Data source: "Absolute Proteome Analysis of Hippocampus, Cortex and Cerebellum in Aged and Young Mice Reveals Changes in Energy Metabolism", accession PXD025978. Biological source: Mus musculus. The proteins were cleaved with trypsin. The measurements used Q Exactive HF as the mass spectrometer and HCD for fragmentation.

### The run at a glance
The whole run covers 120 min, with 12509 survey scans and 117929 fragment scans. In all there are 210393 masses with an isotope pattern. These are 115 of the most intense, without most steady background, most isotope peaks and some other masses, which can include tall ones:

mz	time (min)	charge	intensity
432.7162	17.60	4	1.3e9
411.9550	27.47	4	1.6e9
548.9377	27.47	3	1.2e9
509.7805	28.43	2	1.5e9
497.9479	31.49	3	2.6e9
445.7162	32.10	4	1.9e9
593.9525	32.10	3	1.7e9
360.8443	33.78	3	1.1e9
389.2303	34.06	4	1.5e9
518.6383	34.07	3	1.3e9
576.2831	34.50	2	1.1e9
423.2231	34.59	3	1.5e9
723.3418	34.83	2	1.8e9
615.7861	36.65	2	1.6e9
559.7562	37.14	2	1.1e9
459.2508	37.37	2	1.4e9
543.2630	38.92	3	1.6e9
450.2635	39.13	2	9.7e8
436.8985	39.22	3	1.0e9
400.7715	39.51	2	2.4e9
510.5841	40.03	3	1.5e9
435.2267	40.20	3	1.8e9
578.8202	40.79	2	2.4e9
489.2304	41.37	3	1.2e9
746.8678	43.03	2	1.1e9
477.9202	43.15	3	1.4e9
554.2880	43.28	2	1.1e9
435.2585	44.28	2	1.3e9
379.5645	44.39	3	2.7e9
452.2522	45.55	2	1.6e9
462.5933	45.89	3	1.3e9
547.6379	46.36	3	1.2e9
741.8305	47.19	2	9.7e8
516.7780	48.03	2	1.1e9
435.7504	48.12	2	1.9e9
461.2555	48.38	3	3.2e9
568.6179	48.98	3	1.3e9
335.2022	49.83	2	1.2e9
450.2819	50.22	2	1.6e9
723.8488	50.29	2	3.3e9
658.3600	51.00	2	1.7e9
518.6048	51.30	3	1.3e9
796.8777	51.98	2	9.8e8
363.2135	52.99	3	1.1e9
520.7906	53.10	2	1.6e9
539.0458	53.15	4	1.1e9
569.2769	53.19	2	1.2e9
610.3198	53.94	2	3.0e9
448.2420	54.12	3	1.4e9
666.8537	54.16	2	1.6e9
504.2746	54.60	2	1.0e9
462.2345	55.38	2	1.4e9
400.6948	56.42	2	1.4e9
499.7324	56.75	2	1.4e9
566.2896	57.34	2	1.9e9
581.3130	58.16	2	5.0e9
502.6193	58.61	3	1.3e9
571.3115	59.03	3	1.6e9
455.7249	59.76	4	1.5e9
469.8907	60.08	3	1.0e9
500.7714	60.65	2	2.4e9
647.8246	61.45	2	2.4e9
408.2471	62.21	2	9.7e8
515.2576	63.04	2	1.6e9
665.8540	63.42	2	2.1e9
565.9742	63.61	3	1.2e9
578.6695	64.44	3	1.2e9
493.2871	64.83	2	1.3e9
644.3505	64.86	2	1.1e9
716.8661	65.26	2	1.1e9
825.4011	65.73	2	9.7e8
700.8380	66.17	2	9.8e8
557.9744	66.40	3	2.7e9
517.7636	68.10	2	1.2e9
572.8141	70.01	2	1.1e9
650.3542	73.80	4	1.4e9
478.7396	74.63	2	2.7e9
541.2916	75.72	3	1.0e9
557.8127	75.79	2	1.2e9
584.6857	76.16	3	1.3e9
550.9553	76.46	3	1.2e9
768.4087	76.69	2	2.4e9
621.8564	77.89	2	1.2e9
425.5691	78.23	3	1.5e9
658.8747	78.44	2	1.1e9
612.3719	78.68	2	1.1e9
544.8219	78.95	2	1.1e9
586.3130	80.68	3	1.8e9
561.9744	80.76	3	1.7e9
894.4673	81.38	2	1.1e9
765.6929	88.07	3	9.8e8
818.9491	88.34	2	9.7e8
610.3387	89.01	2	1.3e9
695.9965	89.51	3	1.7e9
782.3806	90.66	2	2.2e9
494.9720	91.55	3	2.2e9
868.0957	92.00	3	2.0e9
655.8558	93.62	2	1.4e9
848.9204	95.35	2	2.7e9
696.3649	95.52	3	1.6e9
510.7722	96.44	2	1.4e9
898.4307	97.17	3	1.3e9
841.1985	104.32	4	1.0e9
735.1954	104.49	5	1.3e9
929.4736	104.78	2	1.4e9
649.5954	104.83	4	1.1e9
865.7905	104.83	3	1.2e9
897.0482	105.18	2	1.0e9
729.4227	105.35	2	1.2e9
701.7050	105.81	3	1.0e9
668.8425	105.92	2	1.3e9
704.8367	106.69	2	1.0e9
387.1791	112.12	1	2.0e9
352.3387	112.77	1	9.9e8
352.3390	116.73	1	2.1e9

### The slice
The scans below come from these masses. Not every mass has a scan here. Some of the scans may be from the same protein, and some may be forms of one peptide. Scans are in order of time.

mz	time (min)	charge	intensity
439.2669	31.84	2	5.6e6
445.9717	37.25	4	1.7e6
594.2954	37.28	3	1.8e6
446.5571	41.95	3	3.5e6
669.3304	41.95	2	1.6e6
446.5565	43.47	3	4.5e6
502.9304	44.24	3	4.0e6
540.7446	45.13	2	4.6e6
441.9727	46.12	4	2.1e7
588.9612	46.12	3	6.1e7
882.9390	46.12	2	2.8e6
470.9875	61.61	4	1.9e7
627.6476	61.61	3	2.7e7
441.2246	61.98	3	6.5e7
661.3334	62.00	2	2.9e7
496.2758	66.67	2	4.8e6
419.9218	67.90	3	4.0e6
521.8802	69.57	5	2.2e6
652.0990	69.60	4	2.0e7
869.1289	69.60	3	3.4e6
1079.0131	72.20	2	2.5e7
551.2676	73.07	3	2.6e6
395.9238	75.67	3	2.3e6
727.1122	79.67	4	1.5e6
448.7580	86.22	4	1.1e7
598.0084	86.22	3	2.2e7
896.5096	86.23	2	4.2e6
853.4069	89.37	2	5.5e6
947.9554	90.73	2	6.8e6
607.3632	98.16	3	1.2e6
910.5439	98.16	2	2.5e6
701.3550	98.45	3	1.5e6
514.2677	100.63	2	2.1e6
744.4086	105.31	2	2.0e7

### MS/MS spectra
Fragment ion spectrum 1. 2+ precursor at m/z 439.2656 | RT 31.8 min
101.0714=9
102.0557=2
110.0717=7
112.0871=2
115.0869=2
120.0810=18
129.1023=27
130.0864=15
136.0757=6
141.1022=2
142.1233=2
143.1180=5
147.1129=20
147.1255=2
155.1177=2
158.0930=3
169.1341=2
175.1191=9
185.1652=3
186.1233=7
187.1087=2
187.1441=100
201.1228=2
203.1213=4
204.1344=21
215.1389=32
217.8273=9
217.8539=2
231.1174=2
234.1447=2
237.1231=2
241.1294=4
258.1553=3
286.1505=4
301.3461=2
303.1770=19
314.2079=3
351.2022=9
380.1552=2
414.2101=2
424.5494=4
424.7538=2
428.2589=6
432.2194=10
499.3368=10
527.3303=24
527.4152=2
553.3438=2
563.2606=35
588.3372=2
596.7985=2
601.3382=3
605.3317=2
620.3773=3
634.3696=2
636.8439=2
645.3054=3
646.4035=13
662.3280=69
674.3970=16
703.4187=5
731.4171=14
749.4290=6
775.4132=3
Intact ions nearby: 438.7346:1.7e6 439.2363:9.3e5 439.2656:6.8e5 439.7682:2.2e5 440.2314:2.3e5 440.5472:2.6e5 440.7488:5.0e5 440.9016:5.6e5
Candidate: TRVAVFGK [0.99]
Source protein: A-type potassium channel modulatory protein DPP6 (Dpp6, Q9Z218)
Ion assignments: 112.0871 [imm R-NH3], 120.0810 [imm F], 129.1023 [y1-H2O], 130.0864 [y1-NH3], 147.1129 [y1], 186.1233 [y2-H2O], 187.1087 [y2-NH3], 204.1344 [y2], 241.1294 [b2-NH3], 258.1553 [b2], 351.2022 [y3], 428.2589 [b4], 499.3368 [a5], 527.3303 [b5], 620.3773 [y6], 646.4035 [a6], 674.3970 [b6], 731.4171 [b7]
Another precursor seems to contribute: TLVMEQR (2+, m/z 438.73): 175.1191 [y1], 215.1389 [b2], 303.1770 [y2], 314.2079 [b3], 432.2194 [y3], 563.2606 [y4], 662.3280 [y5], 775.4132 [y6]

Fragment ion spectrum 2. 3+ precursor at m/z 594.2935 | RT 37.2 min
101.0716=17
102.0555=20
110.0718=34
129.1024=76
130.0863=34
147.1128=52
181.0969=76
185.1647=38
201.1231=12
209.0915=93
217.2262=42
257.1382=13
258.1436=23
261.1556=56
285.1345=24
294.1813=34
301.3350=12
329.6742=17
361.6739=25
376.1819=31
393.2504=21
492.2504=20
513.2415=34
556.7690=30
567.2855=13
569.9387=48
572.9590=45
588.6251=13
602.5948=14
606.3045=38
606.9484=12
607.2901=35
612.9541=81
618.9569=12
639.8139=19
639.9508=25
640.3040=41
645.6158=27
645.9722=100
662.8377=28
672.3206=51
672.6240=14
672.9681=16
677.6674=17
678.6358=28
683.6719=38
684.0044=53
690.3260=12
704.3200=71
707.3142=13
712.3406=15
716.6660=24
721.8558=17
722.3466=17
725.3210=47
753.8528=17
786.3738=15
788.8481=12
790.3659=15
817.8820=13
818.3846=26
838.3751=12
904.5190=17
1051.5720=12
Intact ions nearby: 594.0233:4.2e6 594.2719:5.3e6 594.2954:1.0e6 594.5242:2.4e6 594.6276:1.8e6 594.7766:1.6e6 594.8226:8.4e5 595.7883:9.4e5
Candidate: RRM(+15.99)FDLEANEEVQK [0.90]
Source protein: A-type potassium channel modulatory protein DPP6 (Dpp6, Q9Z218)
Ion assignments: 101.0716 [imm Q], 102.0555 [imm E], 129.1024 [y1-H2O], 130.0863 [y1-NH3], 147.1128 [y1], 258.1436 [y2-NH3], 361.6739 [b5++], 572.9590 [parent-CH4SO+++], 704.3200 [b11++], 722.3466 [b5], 753.8528 [b12++], 817.8820 [b13++]

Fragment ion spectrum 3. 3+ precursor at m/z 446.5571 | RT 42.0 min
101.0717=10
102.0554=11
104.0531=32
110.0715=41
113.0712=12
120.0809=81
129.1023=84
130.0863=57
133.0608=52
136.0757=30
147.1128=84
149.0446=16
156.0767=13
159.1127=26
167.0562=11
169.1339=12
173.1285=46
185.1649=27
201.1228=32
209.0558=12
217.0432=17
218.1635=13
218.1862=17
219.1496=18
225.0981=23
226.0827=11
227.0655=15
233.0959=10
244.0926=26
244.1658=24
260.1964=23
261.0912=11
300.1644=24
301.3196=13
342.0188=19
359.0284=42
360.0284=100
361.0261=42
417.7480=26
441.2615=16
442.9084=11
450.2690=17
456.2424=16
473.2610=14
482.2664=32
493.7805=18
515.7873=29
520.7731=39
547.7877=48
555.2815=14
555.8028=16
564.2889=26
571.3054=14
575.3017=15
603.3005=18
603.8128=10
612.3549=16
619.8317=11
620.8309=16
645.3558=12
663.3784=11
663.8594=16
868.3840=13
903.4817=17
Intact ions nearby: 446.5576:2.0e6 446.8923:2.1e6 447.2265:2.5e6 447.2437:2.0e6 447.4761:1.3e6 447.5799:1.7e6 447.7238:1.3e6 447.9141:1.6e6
Candidate: DQMEAVRTM(+15.99)LK [0.98]
Source protein: A-type potassium channel modulatory protein DPP6 (Dpp6, Q9Z218)
Ion assignments: 101.0717 [imm Q], 102.0554 [imm E], 104.0531 [imm M], 129.1023 [y1-H2O], 130.0863 [y1-NH3], 147.1128 [y1], 226.0827 [b2-H2O], 227.0655 [b2-NH3], 244.0926 [b2], 260.1964 [y2], 417.7480 [y7++], 450.2690 [y8-CH4SO++], 473.2610 [y8-H2O++], 482.2664 [y8++], 515.7873 [y9-CH4SO++], 547.7877 [y9++], 603.3005 [y10-NH3++]

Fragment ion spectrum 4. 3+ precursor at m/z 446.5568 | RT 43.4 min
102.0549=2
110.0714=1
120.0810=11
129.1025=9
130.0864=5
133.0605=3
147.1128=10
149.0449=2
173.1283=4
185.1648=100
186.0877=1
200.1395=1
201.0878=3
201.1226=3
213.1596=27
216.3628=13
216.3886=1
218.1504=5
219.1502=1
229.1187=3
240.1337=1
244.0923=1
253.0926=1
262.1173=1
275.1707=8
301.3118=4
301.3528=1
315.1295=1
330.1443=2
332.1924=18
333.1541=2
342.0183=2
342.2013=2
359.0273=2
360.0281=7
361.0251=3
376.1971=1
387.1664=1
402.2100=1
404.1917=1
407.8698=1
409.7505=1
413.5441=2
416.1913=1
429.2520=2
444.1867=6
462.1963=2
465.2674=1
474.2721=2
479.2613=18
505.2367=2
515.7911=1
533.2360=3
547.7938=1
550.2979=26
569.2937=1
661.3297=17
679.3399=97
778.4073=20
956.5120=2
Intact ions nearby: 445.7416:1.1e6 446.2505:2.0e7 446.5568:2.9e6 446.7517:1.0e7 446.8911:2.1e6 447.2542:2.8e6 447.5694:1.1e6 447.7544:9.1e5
The same precursor as scan 3. A modification may sit on another residue here, which would move the fragments between the two sites. Recurring here: scan 3's b2, y1 and y9++.
Candidate: DQM(+15.99)EAVRTMLK [0.90]
Source protein: A-type potassium channel modulatory protein DPP6 (Dpp6, Q9Z218)
Ion assignments: 102.0549 [imm E], 129.1025 [y1-H2O], 130.0864 [y1-NH3], 147.1128 [y1], 244.0923 [b2], 409.7505 [y7++], 465.2674 [y8-H2O++], 474.2721 [y8++], 515.7911 [y9-CH4SO++], 547.7938 [y9++]
Another precursor seems to contribute: LVEAFGGAK (2+, m/z 446.25): 213.1596 [b2], 218.1504 [y2], 275.1707 [y3], 332.1924 [y4], 342.2013 [b3], 479.2613 [y5], 550.2979 [y6], 679.3399 [y7], 778.4073 [y8]

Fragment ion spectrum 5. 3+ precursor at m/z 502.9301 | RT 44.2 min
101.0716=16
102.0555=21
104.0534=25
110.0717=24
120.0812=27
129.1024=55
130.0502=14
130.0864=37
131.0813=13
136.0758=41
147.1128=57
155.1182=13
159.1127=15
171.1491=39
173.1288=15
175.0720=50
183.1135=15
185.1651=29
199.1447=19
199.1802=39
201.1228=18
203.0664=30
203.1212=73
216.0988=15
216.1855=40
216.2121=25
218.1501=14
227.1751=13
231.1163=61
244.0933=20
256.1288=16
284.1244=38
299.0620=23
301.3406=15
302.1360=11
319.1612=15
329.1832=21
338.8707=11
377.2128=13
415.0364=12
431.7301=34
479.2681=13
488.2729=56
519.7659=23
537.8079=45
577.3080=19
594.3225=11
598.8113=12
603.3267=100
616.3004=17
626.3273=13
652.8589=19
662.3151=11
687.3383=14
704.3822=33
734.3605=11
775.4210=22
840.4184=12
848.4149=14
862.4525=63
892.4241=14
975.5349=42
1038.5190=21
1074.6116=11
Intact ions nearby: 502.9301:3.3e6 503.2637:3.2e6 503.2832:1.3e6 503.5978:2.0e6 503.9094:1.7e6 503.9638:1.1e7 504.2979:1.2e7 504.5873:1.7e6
Candidate: DSVMVLSATHRYK [0.99]
Source protein: 5'-AMP-activated protein kinase subunit beta-2 (Prkab2, Q6PAM0)
Ion assignments: 104.0534 [imm M], 110.0717 [imm H], 129.1024 [y1-H2O], 130.0864 [y1-NH3], 136.0758 [imm Y], 147.1128 [y1], 173.1288 [int(LS-CO)], 175.0720 [a2], 183.1135 [int(LS-H2O)], 201.1228 [int(LS)], 203.0664 [b2], 203.1212 [int(VM-CO)], 231.1163 [int(VM)], 284.1244 [b3-H2O], 302.1360 [b3], 431.7301 [y7++], 479.2681 [y8-H2O++], 488.2729 [y8++], 537.8079 [y9++], 594.3225 [y10-H2O++], 603.3267 [y4], 652.8589 [y11++], 704.3822 [y5], 775.4210 [y6], 862.4525 [y7], 975.5349 [y8], 1074.6116 [y9]

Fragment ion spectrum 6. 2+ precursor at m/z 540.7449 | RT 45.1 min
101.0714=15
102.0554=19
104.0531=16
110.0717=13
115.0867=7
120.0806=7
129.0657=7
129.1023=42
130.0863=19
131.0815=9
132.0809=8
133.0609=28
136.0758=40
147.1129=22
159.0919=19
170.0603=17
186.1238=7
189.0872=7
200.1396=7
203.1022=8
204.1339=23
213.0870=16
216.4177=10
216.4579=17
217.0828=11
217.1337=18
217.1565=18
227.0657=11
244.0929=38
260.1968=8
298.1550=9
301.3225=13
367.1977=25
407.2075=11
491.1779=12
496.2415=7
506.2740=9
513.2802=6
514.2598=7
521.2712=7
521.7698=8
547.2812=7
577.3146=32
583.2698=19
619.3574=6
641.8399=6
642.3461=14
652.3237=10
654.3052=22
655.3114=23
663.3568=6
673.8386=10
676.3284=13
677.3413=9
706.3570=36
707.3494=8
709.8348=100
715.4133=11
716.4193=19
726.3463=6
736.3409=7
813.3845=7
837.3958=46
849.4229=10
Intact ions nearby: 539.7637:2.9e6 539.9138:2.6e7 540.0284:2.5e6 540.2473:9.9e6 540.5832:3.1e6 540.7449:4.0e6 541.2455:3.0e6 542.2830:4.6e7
Candidate: DQMEAVRTM [0.99]
Source protein: A-type potassium channel modulatory protein DPP6 (Dpp6, Q9Z218)
Ion assignments: 101.0714 [imm Q], 102.0554 [imm E], 104.0531 [imm M], 227.0657 [b2-NH3], 244.0929 [b2], 407.2075 [y3], 506.2740 [y4], 577.3146 [y5], 706.3570 [y6], 837.3958 [y7]

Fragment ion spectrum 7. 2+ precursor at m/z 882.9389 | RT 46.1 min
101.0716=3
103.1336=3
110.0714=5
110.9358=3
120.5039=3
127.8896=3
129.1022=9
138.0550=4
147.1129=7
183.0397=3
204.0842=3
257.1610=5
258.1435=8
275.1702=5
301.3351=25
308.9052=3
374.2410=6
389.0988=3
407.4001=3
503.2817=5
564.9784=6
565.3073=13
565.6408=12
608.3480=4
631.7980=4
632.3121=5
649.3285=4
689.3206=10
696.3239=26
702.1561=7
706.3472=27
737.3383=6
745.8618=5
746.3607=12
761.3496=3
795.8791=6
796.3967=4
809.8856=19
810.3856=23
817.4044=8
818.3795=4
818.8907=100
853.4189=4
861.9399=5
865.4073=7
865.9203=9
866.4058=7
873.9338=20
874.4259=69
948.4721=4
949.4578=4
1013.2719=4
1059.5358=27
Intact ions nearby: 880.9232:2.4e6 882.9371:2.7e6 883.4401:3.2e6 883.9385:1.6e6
Relative to scan 2, the neutral mass is about 16.00 Da lighter. The peaks in common include scan 2's y1. Shifted by that mass, divided by the ion's charge: scan 2's b5 to 706.3472, b11++ to 696.3239, b12++ to 745.8618, b13++ to 809.8856.
Candidate: RRMFDLEANEEVQK [0.99]
Source protein: A-type potassium channel modulatory protein DPP6 (Dpp6, Q9Z218)
Ion assignments: 101.0716 [imm Q], 129.1022 [y1-H2O], 147.1129 [y1], 257.1610 [y2-H2O], 258.1435 [y2-NH3], 275.1702 [y2], 374.2410 [y3], 503.2817 [y4], 631.7980 [b10++], 689.3206 [b5-NH3], 696.3239 [b11++], 706.3472 [b5], 737.3383 [b12-NH3++], 745.8618 [b12++], 746.3607 [y6], 795.8791 [y13-H2O++], 809.8856 [b13++], 810.3856 [b13++ M+1], 817.4044 [y7], 873.9338 [parent-H2O++], 874.4259 [parent-NH3++], 948.4721 [b7], 1059.5358 [y9]

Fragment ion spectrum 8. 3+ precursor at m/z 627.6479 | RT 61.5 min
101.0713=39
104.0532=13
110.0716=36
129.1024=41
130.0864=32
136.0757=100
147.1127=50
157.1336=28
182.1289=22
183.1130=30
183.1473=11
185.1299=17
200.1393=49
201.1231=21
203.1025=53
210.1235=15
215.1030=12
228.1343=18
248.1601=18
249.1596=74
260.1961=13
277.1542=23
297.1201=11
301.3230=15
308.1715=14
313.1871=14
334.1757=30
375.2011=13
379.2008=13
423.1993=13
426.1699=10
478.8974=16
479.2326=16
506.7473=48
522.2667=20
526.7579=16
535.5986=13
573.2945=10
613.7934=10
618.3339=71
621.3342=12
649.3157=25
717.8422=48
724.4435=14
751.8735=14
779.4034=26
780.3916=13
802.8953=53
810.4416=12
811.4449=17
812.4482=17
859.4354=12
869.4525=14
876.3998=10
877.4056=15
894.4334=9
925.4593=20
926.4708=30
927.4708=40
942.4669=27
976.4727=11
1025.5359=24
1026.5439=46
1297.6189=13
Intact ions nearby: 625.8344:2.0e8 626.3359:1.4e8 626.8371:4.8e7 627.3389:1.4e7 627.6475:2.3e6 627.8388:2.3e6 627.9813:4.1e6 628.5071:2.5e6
Candidate: YLGLHGLDNRAYEMTK [0.99]
Source protein: A-type potassium channel modulatory protein DPP6 (Dpp6, Q9Z218)
Ion assignments: 104.0532 [imm M], 110.0716 [imm H], 129.1024 [y1-H2O], 130.0864 [y1-NH3], 136.0757 [imm Y], 147.1127 [y1], 248.1601 [y2], 249.1596 [a2], 277.1542 [b2], 308.1715 [int(GLH)], 334.1757 [b3], 379.2008 [y3], 423.1993 [int(HGLD)], 506.7473 [y8++], 535.5986 [y14+++], 573.2945 [y15+++], 649.3157 [y11++], 717.8422 [y12++], 751.8735 [b13++], 802.8953 [y14++], 859.4354 [y15++], 869.4525 [b8], 1297.6189 [y11]

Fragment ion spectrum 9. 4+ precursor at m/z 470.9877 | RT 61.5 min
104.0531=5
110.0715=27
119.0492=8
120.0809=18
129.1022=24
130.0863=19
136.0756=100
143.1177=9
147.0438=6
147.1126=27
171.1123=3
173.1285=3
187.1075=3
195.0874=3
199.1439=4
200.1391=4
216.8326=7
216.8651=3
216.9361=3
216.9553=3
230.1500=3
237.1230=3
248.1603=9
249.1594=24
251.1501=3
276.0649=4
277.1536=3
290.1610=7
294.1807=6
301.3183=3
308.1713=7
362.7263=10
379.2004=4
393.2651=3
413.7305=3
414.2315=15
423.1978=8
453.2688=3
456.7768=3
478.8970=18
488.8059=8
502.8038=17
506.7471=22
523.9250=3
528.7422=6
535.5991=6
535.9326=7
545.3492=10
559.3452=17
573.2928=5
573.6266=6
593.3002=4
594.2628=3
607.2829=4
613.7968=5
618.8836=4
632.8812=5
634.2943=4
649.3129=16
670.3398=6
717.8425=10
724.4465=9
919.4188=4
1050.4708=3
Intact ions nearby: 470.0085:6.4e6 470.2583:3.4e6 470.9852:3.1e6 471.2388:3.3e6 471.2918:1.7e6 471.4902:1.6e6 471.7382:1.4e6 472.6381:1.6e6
Same neutral mass as scan 8, in a different charge state and at about the same time. The peaks in common include scan 8's y1, y2, y3, y8++, y11++, y12++, y14+++ and y15+++.
Candidate: YLGLHGLDNRAYEMTK [0.99]
Source protein: A-type potassium channel modulatory protein DPP6 (Dpp6, Q9Z218)
Ion assignments: 104.0531 [imm M], 110.0715 [imm H], 129.1022 [y1-H2O], 130.0863 [y1-NH3], 136.0756 [imm Y], 143.1177 [int(LG-CO)], 147.1126 [y1], 171.1123 [int(LG)], 195.0874 [int(HG)], 230.1500 [y2-H2O], 248.1603 [y2], 249.1594 [a2], 251.1501 [int(LH)], 277.1536 [b2], 308.1713 [int(GLH)], 379.2004 [y3], 423.1978 [int(HGLD)], 478.8970 [y12+++], 506.7471 [y8++], 535.5991 [y14+++], 535.9326 [y14+++ M+1], 573.2928 [y15+++], 573.6266 [y15+++ M+1], 649.3129 [y11++], 717.8425 [y12++]

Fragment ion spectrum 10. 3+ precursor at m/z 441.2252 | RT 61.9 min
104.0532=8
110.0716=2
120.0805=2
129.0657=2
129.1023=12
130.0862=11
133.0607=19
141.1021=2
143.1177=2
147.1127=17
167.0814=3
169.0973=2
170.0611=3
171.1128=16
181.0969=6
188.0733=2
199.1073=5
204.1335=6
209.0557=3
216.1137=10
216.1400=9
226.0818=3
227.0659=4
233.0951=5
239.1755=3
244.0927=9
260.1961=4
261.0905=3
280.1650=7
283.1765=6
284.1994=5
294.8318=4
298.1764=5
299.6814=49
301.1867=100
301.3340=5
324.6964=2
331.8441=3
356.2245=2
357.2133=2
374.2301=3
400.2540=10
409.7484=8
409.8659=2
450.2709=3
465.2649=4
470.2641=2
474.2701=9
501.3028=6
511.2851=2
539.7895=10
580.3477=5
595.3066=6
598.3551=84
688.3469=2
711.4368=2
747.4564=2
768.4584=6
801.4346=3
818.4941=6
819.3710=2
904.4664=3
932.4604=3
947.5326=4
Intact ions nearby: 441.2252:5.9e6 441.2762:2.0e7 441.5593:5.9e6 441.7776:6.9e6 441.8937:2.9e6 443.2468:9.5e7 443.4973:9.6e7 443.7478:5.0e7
Against scan 4, the neutral mass is about 15.99 Da lighter. Recurring here: that scan's b2, y1, y7++ and y8++. Shifted by that mass, divided by the ion's charge: that scan's y9++ to 539.7895.
Candidate: DQMEAVRTMLK [0.99]
Source protein: A-type potassium channel modulatory protein DPP6 (Dpp6, Q9Z218)
Ion assignments: 104.0532 [imm M], 129.1023 [y1-H2O], 130.0862 [y1-NH3], 147.1127 [y1], 226.0818 [b2-H2O], 227.0659 [b2-NH3], 244.0927 [b2], 260.1961 [y2], 324.6964 [y5++], 374.2301 [y6++], 409.7484 [y7++], 465.2649 [y8-H2O++], 474.2701 [y8++], 539.7895 [y9++], 595.3066 [y10-NH3++], 747.4564 [y6], 818.4941 [y7], 947.5326 [y8]
Another precursor seems to contribute: LGIPTVPGK (2+, m/z 441.28): 171.1128 [b2], 204.1335 [y2], 301.1867 [y3], 400.2540 [y4], 501.3028 [y5], 598.3551 [y6], 711.4368 [y7], 768.4584 [y8]

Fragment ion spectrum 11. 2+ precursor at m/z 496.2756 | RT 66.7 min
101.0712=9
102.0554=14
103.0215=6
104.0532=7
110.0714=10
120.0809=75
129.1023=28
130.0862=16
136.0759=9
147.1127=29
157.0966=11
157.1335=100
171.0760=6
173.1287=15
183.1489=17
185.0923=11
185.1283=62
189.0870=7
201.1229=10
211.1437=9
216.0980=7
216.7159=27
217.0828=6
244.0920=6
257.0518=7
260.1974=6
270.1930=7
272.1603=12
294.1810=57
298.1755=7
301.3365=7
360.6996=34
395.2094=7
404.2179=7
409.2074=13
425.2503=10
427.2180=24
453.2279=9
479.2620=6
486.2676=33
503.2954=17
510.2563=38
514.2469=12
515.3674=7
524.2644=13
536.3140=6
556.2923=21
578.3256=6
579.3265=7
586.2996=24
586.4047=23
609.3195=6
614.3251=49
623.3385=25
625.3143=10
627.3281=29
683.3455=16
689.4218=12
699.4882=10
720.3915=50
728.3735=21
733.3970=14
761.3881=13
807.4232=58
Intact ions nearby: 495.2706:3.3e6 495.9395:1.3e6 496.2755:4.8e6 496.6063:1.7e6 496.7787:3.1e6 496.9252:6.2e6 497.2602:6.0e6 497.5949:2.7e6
Candidate: ALSPITDFK [0.99]
Source protein: A-type potassium channel modulatory protein DPP6 (Dpp6, Q9Z218)
Ion assignments: 120.0809 [imm F], 129.1023 [y1-H2O], 130.0862 [y1-NH3], 147.1127 [y1], 157.0966 [int(SP-CO)], 157.1335 [a2], 173.1287 [int(LS-CO)], 183.1489 [int(PI-CO)], 185.0923 [int(SP)], 185.1283 [b2], 189.0870 [int(TD-CO)], 201.1229 [int(LS)], 211.1437 [int(PI)], 217.0828 [int(TD)], 272.1603 [b3], 294.1810 [y2], 298.1755 [int(LSP)], 360.6996 [y6++], 395.2094 [y7-H2O++], 404.2179 [y7++], 409.2074 [y3], 427.2180 [int(PITD)], 510.2563 [y4], 623.3385 [y5], 720.3915 [y6], 807.4232 [y7]

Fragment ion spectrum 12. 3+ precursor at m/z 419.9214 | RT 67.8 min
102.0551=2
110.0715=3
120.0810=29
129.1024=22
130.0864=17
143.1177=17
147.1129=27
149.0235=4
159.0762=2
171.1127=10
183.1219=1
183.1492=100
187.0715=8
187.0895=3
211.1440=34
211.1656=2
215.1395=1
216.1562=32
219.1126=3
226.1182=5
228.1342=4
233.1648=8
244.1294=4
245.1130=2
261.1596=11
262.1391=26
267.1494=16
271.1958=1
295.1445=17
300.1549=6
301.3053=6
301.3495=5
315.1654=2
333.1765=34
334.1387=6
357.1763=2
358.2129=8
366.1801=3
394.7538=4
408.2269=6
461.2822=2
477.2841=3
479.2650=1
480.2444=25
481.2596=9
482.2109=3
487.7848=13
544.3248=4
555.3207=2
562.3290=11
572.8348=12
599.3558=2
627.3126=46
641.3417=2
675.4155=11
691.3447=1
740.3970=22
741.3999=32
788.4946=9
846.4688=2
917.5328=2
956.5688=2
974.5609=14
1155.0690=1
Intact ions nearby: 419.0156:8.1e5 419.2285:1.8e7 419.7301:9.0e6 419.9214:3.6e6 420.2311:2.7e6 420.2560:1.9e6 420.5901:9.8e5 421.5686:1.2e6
Candidate: IGIGELITRSAK [0.99]
Source protein: Clustered mitochondria protein homolog (Cluh, Q5SW19)
Ion assignments: 102.0551 [imm E], 129.1024 [y1-H2O], 130.0864 [y1-NH3], 143.1177 [a2], 147.1129 [y1], 171.1127 [b2], 228.1342 [int(GIG)], 300.1549 [int(IGE)], 357.1763 [int(GIGE)], 394.7538 [y7++], 461.2822 [y4], 477.2841 [b9++], 479.2650 [y9-NH3++], 487.7848 [y9++], 544.3248 [y10++], 562.3290 [y5], 572.8348 [y11++], 675.4155 [y6], 788.4946 [y7], 917.5328 [y8], 974.5609 [y9]

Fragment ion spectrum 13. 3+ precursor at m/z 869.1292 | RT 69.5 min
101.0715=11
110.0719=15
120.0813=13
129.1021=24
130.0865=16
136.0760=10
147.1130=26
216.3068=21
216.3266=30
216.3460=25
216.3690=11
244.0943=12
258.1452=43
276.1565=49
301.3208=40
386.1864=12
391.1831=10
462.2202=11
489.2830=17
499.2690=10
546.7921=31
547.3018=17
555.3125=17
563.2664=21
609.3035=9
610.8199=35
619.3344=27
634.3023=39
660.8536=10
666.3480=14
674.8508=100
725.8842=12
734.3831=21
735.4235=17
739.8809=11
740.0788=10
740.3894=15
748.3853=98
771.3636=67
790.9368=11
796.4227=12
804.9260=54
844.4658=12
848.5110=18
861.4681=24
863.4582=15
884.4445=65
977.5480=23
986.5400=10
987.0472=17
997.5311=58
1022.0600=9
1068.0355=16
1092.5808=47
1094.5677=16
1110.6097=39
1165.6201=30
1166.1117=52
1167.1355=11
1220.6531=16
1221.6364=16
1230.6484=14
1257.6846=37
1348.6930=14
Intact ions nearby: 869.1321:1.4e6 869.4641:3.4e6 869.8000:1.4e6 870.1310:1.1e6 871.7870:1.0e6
Candidate: LAHRVSALEDQQFLIIHATADEK [0.99]
Source protein: A-type potassium channel modulatory protein DPP6 (Dpp6, Q9Z218)
Ion assignments: 101.0715 [imm Q], 110.0719 [imm H], 120.0813 [imm F], 129.1021 [y1-H2O], 130.0865 [y1-NH3], 147.1130 [y1], 244.0943 [int(DQ)], 258.1452 [y2-H2O], 276.1565 [y2], 386.1864 [y7++], 391.1831 [y3], 462.2202 [y4], 489.2830 [b9++], 499.2690 [y9++], 546.7921 [b10++], 547.3018 [y10-NH3++], 563.2664 [y5], 610.8199 [b11++], 634.3023 [y6], 666.3480 [b12-NH3++], 674.8508 [b12++], 735.4235 [b7], 739.8809 [b13-NH3++], 740.3894 [b13-NH3++ M+1], 748.3853 [b13++], 771.3636 [y7], 796.4227 [b14-NH3++], 804.9260 [b14++], 848.5110 [b8], 861.4681 [b15++], 863.4582 [parent-NH3+++], 884.4445 [y8], 977.5480 [b9], 986.5400 [b17++], 987.0472 [b17++ M+1], 997.5311 [y9], 1022.0600 [b18++], 1092.5808 [b10], 1110.6097 [y10], 1165.6201 [b21++], 1166.1117 [b21++ M+1], 1220.6531 [b11], 1221.6364 [b22-NH3++], 1257.6846 [y11], 1348.6930 [b12]

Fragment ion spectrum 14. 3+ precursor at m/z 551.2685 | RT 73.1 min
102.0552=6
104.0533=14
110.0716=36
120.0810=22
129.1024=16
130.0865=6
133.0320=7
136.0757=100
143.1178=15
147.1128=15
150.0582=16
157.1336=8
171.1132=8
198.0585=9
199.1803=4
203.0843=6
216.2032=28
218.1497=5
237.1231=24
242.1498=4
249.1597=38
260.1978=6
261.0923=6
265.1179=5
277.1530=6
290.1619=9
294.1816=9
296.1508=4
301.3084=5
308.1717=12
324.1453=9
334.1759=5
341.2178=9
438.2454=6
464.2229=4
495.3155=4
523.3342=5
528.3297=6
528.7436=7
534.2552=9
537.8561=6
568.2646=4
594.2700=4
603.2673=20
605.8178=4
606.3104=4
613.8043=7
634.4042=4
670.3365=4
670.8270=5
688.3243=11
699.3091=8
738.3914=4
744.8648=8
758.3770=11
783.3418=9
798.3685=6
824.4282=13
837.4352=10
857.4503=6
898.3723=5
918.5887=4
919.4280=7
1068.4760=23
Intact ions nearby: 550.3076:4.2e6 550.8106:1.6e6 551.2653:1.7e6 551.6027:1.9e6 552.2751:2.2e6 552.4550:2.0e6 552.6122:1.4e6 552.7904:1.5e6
Compared with scan 9, the neutral mass is about 229.14 Da lighter. Shared peaks include that scan's b2. Moved by the same mass, divided by the ion's charge: scan 9's y3 to 150.0582 (y1 here), y12++ to 603.2673 (y10++ here).
Candidate: YLGLHGLDNRAYEM [0.99]
Source protein: A-type potassium channel modulatory protein DPP6 (Dpp6, Q9Z218)
Ion assignments: 102.0552 [imm E], 104.0533 [imm M], 110.0716 [imm H], 136.0757 [imm Y], 143.1178 [int(LG-CO)], 150.0582 [y1], 171.1132 [int(LG)], 249.1597 [a2], 261.0923 [y2-H2O], 277.1530 [b2], 308.1717 [int(GLH)], 334.1759 [b3], 594.2700 [y10-H2O++], 603.2673 [y10++], 605.8178 [b11++], 688.3243 [y12++], 744.8648 [y13++], 783.3418 [y6], 898.3723 [y7], 1068.4760 [y9]

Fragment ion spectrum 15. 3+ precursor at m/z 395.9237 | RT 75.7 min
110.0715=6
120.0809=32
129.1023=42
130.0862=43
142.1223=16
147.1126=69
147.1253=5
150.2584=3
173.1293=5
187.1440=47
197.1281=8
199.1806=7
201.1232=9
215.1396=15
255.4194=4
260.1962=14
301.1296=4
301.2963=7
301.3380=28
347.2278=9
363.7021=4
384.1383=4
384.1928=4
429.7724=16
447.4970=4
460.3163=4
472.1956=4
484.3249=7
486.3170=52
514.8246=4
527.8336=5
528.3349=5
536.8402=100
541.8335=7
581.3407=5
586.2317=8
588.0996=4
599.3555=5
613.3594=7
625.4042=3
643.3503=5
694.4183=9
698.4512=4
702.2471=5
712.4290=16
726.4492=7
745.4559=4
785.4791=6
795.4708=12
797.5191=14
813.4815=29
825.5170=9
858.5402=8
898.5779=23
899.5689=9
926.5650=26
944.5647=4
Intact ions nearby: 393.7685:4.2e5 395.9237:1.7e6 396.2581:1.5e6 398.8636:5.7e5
Candidate: ITLLREISLK [0.99]
Source protein: Clustered mitochondria protein homolog (Cluh, Q5SW19)
Ion assignments: 129.1023 [y1-H2O], 130.0862 [y1-NH3], 147.1126 [y1], 173.1293 [int(IS-CO)], 187.1440 [a2], 197.1281 [b2-H2O], 201.1232 [int(IS)], 215.1396 [b2], 260.1962 [y2], 347.2278 [y3], 429.7724 [y7++], 460.3163 [y4], 484.3249 [int(TLLR)], 486.3170 [y8++], 527.8336 [y9-H2O++], 528.3349 [y9-H2O++ M+1], 536.8402 [y9++], 698.4512 [a6], 726.4492 [b6], 745.4559 [y6], 858.5402 [y7], 926.5650 [b8]

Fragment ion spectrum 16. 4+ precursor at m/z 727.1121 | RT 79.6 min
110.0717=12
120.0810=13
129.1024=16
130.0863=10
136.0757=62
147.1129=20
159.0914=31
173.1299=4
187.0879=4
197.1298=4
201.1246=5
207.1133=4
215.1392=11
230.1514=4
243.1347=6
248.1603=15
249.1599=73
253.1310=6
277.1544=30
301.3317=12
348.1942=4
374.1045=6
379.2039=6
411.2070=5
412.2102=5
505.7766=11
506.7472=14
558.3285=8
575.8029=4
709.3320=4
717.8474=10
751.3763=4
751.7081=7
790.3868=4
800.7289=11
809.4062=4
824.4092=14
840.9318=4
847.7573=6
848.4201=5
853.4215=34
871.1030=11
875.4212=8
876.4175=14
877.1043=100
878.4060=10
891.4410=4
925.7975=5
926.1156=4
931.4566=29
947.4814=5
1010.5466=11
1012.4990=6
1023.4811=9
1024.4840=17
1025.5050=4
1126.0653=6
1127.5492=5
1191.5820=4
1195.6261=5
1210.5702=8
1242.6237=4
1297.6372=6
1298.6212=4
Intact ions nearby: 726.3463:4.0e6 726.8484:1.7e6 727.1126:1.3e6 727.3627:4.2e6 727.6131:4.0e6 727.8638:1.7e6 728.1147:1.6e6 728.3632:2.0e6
Compared with scan 8, the neutral mass is about 1024.50 Da heavier. The peaks in common include that scan's y1, y2, y3, y8++, y11 and y12++. Moved by the same mass, divided by the ion's charge: scan 8's y14+++ to 877.1043 (y23+++ here).
Candidate: LYASAFSERYLGLHGLDNRAYEMTK [0.99]
Source protein: A-type potassium channel modulatory protein DPP6 (Dpp6, Q9Z218)
Ion assignments: 110.0717 [imm H], 120.0810 [imm F], 129.1024 [y1-H2O], 130.0863 [y1-NH3], 136.0757 [imm Y], 147.1129 [y1], 230.1514 [y2-H2O], 248.1603 [y2], 249.1599 [a2], 277.1544 [b2], 348.1942 [b3], 379.2039 [y3], 506.7472 [y8++], 709.3320 [y12-NH3++], 717.8474 [y12++], 751.7081 [y19+++], 800.7289 [y20+++], 824.4092 [y21+++], 853.4215 [y22+++], 877.1043 [y23+++], 931.4566 [y24+++], 947.4814 [b17++], 1012.4990 [y8], 1025.5050 [b9], 1191.5820 [y20-H2O++], 1297.6372 [y11]

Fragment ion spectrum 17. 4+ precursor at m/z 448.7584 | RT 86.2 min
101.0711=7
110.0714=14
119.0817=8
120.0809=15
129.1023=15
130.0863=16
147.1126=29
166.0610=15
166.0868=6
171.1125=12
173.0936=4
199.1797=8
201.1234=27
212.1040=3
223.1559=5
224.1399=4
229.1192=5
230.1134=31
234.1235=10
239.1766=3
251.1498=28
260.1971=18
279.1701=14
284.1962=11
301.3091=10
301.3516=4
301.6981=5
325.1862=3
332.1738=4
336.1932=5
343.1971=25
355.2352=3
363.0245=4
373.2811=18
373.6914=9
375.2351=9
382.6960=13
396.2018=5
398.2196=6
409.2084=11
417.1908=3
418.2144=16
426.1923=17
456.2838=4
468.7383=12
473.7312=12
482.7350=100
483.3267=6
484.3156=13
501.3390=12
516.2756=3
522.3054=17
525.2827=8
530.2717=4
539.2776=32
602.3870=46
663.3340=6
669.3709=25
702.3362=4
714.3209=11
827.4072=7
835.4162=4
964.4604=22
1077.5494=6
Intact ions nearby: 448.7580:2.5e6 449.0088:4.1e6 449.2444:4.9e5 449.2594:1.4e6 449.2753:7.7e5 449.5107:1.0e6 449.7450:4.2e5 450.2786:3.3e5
Candidate: IHFQHTAELITQLIK [0.99]
Source protein: A-type potassium channel modulatory protein DPP6 (Dpp6, Q9Z218)
Ion assignments: 101.0711 [imm Q], 110.0714 [imm H], 120.0809 [imm F], 129.1023 [y1-H2O], 130.0863 [y1-NH3], 147.1126 [y1], 173.0936 [int(TA)], 212.1040 [int(TQ-H2O)], 223.1559 [a2], 230.1134 [int(TQ)], 251.1498 [b2], 260.1971 [y2], 301.6981 [y5++], 325.1862 [int(ITQ-H2O)], 332.1738 [b5++], 343.1971 [int(ITQ)], 355.2352 [int(QLI)], 373.2811 [y3], 373.6914 [b6-H2O++], 382.6960 [b6++], 398.2196 [b3], 409.2084 [b7-H2O++], 418.2144 [b7++], 456.2838 [int(LITQ)], 473.7312 [b8-H2O++], 482.7350 [b8++], 483.3267 [y4-H2O], 484.3156 [y4-NH3], 501.3390 [y4], 530.2717 [b9-H2O++], 539.2776 [b9++], 602.3870 [y5], 663.3340 [b5], 835.4162 [b7], 964.4604 [b8], 1077.5494 [b9]

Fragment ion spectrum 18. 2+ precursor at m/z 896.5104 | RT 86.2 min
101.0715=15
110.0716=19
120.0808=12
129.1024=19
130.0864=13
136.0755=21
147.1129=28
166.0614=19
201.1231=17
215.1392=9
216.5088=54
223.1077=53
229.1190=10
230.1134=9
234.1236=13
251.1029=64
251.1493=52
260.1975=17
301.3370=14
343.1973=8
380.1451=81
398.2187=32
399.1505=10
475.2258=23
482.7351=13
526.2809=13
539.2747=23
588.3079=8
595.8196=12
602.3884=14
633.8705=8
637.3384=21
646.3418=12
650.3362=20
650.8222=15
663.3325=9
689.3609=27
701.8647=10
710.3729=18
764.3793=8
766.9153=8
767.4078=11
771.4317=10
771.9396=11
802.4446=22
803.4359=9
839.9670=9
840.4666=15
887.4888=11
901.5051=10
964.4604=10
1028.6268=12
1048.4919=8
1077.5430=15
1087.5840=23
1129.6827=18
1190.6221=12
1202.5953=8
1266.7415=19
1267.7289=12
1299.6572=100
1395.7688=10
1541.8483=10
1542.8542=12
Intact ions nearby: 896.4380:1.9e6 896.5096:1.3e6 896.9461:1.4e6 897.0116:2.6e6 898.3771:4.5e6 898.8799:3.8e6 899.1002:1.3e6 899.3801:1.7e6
The same neutral mass as scan 17, at another charge and at about the same time. Shared peaks include that scan's b5, b8, b8++, b9, b9++, y1, y2 and y5.
Candidate: IHFQHTAELITQLIK [0.99]
Source protein: A-type potassium channel modulatory protein DPP6 (Dpp6, Q9Z218)
Ion assignments: 101.0715 [imm Q], 110.0716 [imm H], 120.0808 [imm F], 129.1024 [y1-H2O], 130.0864 [y1-NH3], 147.1129 [y1], 251.1493 [b2], 260.1975 [y2], 343.1973 [int(ITQ)], 398.2187 [b3], 482.7351 [b8++], 526.2809 [b4], 539.2747 [b9++], 595.8196 [b10++], 602.3884 [y5], 633.8705 [y11++], 637.3384 [b11-H2O++], 646.3418 [b11++], 663.3325 [b5], 701.8647 [b12-NH3++], 710.3729 [b12++], 764.3793 [b6], 766.9153 [b13++], 771.4317 [y13++], 771.9396 [y13++ M+1], 839.9670 [y14++], 840.4666 [y14++ M+1], 887.4888 [parent-H2O++], 964.4604 [b8], 1028.6268 [y9], 1077.5430 [b9], 1129.6827 [y10], 1190.6221 [b10], 1266.7415 [y11], 1541.8483 [y13], 1542.8542 [y13 M+1]

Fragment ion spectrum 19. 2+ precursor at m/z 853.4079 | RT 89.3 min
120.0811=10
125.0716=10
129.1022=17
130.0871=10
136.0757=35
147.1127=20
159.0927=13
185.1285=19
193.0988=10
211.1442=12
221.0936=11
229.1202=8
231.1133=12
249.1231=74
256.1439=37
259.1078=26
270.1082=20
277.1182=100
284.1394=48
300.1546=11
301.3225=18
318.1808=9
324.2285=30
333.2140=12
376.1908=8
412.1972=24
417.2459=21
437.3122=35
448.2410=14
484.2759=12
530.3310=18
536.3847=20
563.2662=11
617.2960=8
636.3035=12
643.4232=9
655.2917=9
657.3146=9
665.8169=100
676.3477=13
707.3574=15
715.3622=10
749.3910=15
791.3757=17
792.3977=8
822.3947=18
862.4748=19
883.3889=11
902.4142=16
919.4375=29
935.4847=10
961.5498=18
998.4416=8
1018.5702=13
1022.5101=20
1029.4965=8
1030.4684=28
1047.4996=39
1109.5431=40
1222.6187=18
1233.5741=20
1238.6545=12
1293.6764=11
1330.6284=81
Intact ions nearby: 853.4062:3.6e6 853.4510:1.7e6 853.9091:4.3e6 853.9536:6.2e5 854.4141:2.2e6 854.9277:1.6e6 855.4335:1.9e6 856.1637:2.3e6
Candidate: EFVPWQQDLDDSVK [0.99]
Source protein: 5'-AMP-activated protein kinase subunit beta-2 (Prkab2, Q6PAM0)
Ion assignments: 120.0811 [imm F], 129.1022 [y1-H2O], 130.0871 [y1-NH3], 147.1127 [y1], 159.0927 [imm W], 229.1202 [int(DL)], 249.1231 [a2], 256.1439 [int(PW-CO)], 259.1078 [b2-H2O], 277.1182 [b2], 284.1394 [int(PW)], 333.2140 [y3], 376.1908 [b3], 412.1972 [int(PWQ)], 448.2410 [y4], 563.2662 [y5], 617.2960 [y10++], 665.8169 [y11++], 676.3477 [y6], 791.3757 [y7], 902.4142 [y8-NH3], 919.4375 [y8], 1029.4965 [y9-H2O], 1030.4684 [b8], 1047.4996 [y9], 1233.5741 [y10], 1330.6284 [y11]

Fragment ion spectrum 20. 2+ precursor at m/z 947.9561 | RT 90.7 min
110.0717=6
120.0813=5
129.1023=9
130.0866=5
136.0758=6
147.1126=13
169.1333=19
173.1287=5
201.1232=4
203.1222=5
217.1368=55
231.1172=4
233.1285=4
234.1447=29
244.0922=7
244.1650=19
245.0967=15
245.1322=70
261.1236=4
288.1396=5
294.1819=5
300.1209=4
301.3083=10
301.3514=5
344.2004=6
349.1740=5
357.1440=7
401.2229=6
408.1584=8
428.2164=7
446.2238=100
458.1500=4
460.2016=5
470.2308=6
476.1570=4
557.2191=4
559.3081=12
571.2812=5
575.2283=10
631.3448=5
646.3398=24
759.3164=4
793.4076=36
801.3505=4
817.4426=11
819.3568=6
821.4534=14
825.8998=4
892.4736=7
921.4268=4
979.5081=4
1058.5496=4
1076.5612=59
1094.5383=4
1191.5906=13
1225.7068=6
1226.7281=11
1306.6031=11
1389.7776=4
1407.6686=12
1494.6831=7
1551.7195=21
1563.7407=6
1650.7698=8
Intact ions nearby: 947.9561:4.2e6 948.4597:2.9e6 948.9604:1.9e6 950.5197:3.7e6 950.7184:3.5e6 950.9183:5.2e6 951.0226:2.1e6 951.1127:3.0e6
Candidate: IMVGSTDDPSVFSLPDSK [0.99]
Source protein: 5'-AMP-activated protein kinase subunit beta-2 (Prkab2, Q6PAM0)
Ion assignments: 120.0813 [imm F], 129.1023 [y1-H2O], 130.0866 [y1-NH3], 147.1126 [y1], 173.1287 [int(SL-CO)], 201.1232 [int(SL)], 203.1222 [int(MV-CO)], 217.1368 [a2], 231.1172 [int(MV)], 234.1447 [y2], 245.1322 [b2], 288.1396 [int(MVG)], 300.1209 [int(DPS)], 344.2004 [b3], 349.1740 [y3], 401.2229 [b4], 428.2164 [y4-H2O], 446.2238 [y4], 559.3081 [y5], 571.2812 [b6-H2O], 631.3448 [int(PSVFSL)], 646.3398 [y6], 793.4076 [y7], 801.3505 [b8-H2O], 819.3568 [b8], 825.8998 [y16++], 892.4736 [y8], 979.5081 [y9], 1058.5496 [y10-H2O], 1076.5612 [y10], 1191.5906 [y11], 1306.6031 [y12], 1407.6686 [y13], 1494.6831 [y14], 1551.7195 [y15], 1650.7698 [y16]

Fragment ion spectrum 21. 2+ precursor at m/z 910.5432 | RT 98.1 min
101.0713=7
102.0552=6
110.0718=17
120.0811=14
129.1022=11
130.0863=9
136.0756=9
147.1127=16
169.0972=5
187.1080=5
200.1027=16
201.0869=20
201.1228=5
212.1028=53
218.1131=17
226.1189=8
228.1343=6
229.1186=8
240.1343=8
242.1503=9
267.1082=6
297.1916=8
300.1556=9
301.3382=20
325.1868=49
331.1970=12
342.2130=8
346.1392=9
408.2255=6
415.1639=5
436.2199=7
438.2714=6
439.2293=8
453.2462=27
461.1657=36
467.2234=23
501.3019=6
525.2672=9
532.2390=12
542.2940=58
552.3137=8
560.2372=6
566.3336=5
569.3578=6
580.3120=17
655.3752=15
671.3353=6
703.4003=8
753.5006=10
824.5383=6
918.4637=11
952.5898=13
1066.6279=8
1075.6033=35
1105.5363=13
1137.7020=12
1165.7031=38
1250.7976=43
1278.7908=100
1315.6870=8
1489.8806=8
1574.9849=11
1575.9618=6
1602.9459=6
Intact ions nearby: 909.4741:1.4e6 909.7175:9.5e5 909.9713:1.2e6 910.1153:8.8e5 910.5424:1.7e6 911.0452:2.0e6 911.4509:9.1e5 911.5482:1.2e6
Candidate: LLGRVTIAQGGVLPNIQA [0.90]
Source protein: Histone H2A type 1-B (H2ac4, C0HKE1) (or a close relative)
Ion assignments: 101.0713 [imm Q], 200.1027 [y2-H2O], 201.0869 [y2-NH3], 218.1131 [y2], 325.1868 [int(LPN)], 331.1970 [y3], 438.2714 [int(LPNI)], 453.2462 [int(PNIQ)], 525.2672 [y5-NH3], 542.2940 [y5], 655.3752 [y6], 753.5006 [b7], 824.5383 [b8], 952.5898 [b9], 1066.6279 [b11], 1137.7020 [a12], 1165.7031 [b12], 1250.7976 [a13], 1278.7908 [b13], 1489.8806 [b15], 1602.9459 [b16]

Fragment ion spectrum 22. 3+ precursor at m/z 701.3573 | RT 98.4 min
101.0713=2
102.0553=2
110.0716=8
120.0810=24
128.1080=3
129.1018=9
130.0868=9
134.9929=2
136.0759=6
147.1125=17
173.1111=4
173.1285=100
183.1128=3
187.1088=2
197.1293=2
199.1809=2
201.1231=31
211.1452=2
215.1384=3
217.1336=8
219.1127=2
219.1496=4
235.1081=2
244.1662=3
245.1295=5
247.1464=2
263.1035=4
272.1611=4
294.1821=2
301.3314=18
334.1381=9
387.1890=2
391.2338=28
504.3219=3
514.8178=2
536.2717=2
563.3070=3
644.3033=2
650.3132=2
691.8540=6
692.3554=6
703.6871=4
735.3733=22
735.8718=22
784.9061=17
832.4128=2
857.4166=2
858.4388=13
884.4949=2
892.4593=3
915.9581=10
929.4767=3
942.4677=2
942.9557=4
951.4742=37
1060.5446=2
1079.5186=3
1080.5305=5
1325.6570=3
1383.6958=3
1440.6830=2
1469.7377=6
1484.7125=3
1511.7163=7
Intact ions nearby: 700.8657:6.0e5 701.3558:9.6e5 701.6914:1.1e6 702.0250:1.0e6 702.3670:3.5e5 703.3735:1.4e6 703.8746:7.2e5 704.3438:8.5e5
Candidate: SIADFVSGAESRTYNLPFK [0.99]
Source protein: Noelin-3 (Olfm3, P63056)
Ion assignments: 102.0553 [imm E], 120.0810 [imm F], 129.1018 [y1-H2O], 130.0868 [y1-NH3], 136.0759 [imm Y], 147.1125 [y1], 173.1285 [a2], 183.1128 [b2-H2O], 187.1088 [int(VS)], 201.1231 [b2], 211.1452 [int(LP)], 217.1336 [int(PF-CO)], 219.1496 [int(FV-CO)], 235.1081 [int(DF-CO)], 244.1662 [a3], 245.1295 [int(PF)], 247.1464 [int(FV)], 263.1035 [int(DF)], 272.1611 [b3], 294.1821 [y2], 334.1381 [int(ADF)], 387.1890 [b4], 391.2338 [y3], 504.3219 [y4], 563.3070 [y9++], 691.8540 [y12++], 692.3554 [y12++ M+1], 735.3733 [y13++], 735.8718 [y13++ M+1], 784.9061 [y14++], 858.4388 [y15++], 915.9581 [y16++], 942.4677 [y17-H2O++], 942.9557 [y17-NH3++], 951.4742 [y17++], 1469.7377 [y13], 1484.7125 [b14]

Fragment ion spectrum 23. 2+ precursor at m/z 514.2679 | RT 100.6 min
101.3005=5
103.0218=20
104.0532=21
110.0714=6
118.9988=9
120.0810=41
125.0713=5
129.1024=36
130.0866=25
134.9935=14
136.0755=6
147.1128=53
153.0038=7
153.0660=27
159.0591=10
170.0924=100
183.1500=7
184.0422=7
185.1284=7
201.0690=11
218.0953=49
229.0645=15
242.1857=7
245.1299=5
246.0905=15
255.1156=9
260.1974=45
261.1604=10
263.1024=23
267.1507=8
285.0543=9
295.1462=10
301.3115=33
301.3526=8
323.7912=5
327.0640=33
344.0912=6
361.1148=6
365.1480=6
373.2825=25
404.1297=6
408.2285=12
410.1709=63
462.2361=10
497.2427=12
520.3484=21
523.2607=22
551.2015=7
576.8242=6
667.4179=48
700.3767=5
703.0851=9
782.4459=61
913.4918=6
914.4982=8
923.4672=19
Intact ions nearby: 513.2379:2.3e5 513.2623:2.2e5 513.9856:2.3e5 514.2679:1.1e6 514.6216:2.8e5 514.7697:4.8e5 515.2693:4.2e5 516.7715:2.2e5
Candidate: NMDFFLLK [0.99]
Source protein: A-type potassium channel modulatory protein DPP6 (Dpp6, Q9Z218)
Ion assignments: 104.0532 [imm M], 120.0810 [imm F], 129.1024 [y1-H2O], 130.0866 [y1-NH3], 147.1128 [y1], 218.0953 [a2], 229.0645 [b2-NH3], 242.1857 [y2-H2O], 246.0905 [b2], 260.1974 [y2], 261.1604 [int(FL)], 263.1024 [int(DF)], 267.1507 [int(FF-CO)], 295.1462 [int(FF)], 344.0912 [b3-NH3], 361.1148 [b3], 373.2825 [y3], 408.2285 [int(FFL)], 410.1709 [int(DFF)], 520.3484 [y4], 667.4179 [y5], 782.4459 [y6], 913.4918 [y7]

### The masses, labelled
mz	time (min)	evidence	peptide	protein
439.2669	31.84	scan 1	TRVAVFGK	Dpp6
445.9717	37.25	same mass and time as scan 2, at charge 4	RRM(+15.99)FDLEANEEVQK	Dpp6
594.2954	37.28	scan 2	RRM(+15.99)FDLEANEEVQK	Dpp6
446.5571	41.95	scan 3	DQMEAVRTM(+15.99)LK	Dpp6
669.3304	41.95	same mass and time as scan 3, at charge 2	DQMEAVRTM(+15.99)LK	Dpp6
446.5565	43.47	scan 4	DQM(+15.99)EAVRTMLK	Dpp6
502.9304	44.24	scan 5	DSVMVLSATHRYK	Prkab2
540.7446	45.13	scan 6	DQMEAVRTM	Dpp6
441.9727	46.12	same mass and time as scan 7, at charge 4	RRMFDLEANEEVQK	Dpp6
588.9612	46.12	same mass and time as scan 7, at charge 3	RRMFDLEANEEVQK	Dpp6
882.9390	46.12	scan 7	RRMFDLEANEEVQK	Dpp6
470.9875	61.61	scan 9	YLGLHGLDNRAYEMTK	Dpp6
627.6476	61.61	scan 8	YLGLHGLDNRAYEMTK	Dpp6
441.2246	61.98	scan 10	DQMEAVRTMLK	Dpp6
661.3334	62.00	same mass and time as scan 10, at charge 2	DQMEAVRTMLK	Dpp6
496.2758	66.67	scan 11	ALSPITDFK	Dpp6
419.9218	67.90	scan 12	IGIGELITRSAK	Cluh
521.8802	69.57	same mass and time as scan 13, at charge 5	LAHRVSALEDQQFLIIHATADEK	Dpp6
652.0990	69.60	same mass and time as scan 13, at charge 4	LAHRVSALEDQQFLIIHATADEK	Dpp6
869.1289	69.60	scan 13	LAHRVSALEDQQFLIIHATADEK	Dpp6
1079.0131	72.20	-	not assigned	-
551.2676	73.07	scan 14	YLGLHGLDNRAYEM	Dpp6
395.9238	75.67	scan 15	ITLLREISLK	Cluh
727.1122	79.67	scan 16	LYASAFSERYLGLHGLDNRAYEMTK	Dpp6
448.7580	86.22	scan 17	IHFQHTAELITQLIK	Dpp6
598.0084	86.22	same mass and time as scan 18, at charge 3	IHFQHTAELITQLIK	Dpp6
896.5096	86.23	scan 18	IHFQHTAELITQLIK	Dpp6
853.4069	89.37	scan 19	EFVPWQQDLDDSVK	Prkab2
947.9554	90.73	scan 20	IMVGSTDDPSVFSLPDSK	Prkab2
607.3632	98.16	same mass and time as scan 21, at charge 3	LLGRVTIAQGGVLPNIQA	H2ac4 (or a close relative)
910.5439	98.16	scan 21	LLGRVTIAQGGVLPNIQA	H2ac4 (or a close relative)
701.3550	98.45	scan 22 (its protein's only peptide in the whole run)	SIADFVSGAESRTYNLPFK	Olfm3 (rests on one peptide)
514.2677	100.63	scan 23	NMDFFLLK	Dpp6
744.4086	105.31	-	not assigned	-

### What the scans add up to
- Scans 1, 2, 3, 4, 6, 7, 8, 9, 10, 11, 13, 14, 16, 17, 18 and 23: 11 peptides of A-type potassium channel modulatory protein DPP6 (Dpp6, Q9Z218). These scans cover residues 485-492, 510-523, 626-636, 643-650 and 677-748 of its 804 residues.
- Scans 5, 19 and 20: 3 peptides of 5'-AMP-activated protein kinase subunit beta-2 (Prkab2, Q6PAM0). These scans cover residues 34-51, 57-70 and 247-259 of its 271 residues.
- Scans 12 and 15: 2 peptides of Clustered mitochondria protein homolog (Cluh, Q5SW19). These scans cover residues 813-824 and 929-938 of its 1315 residues.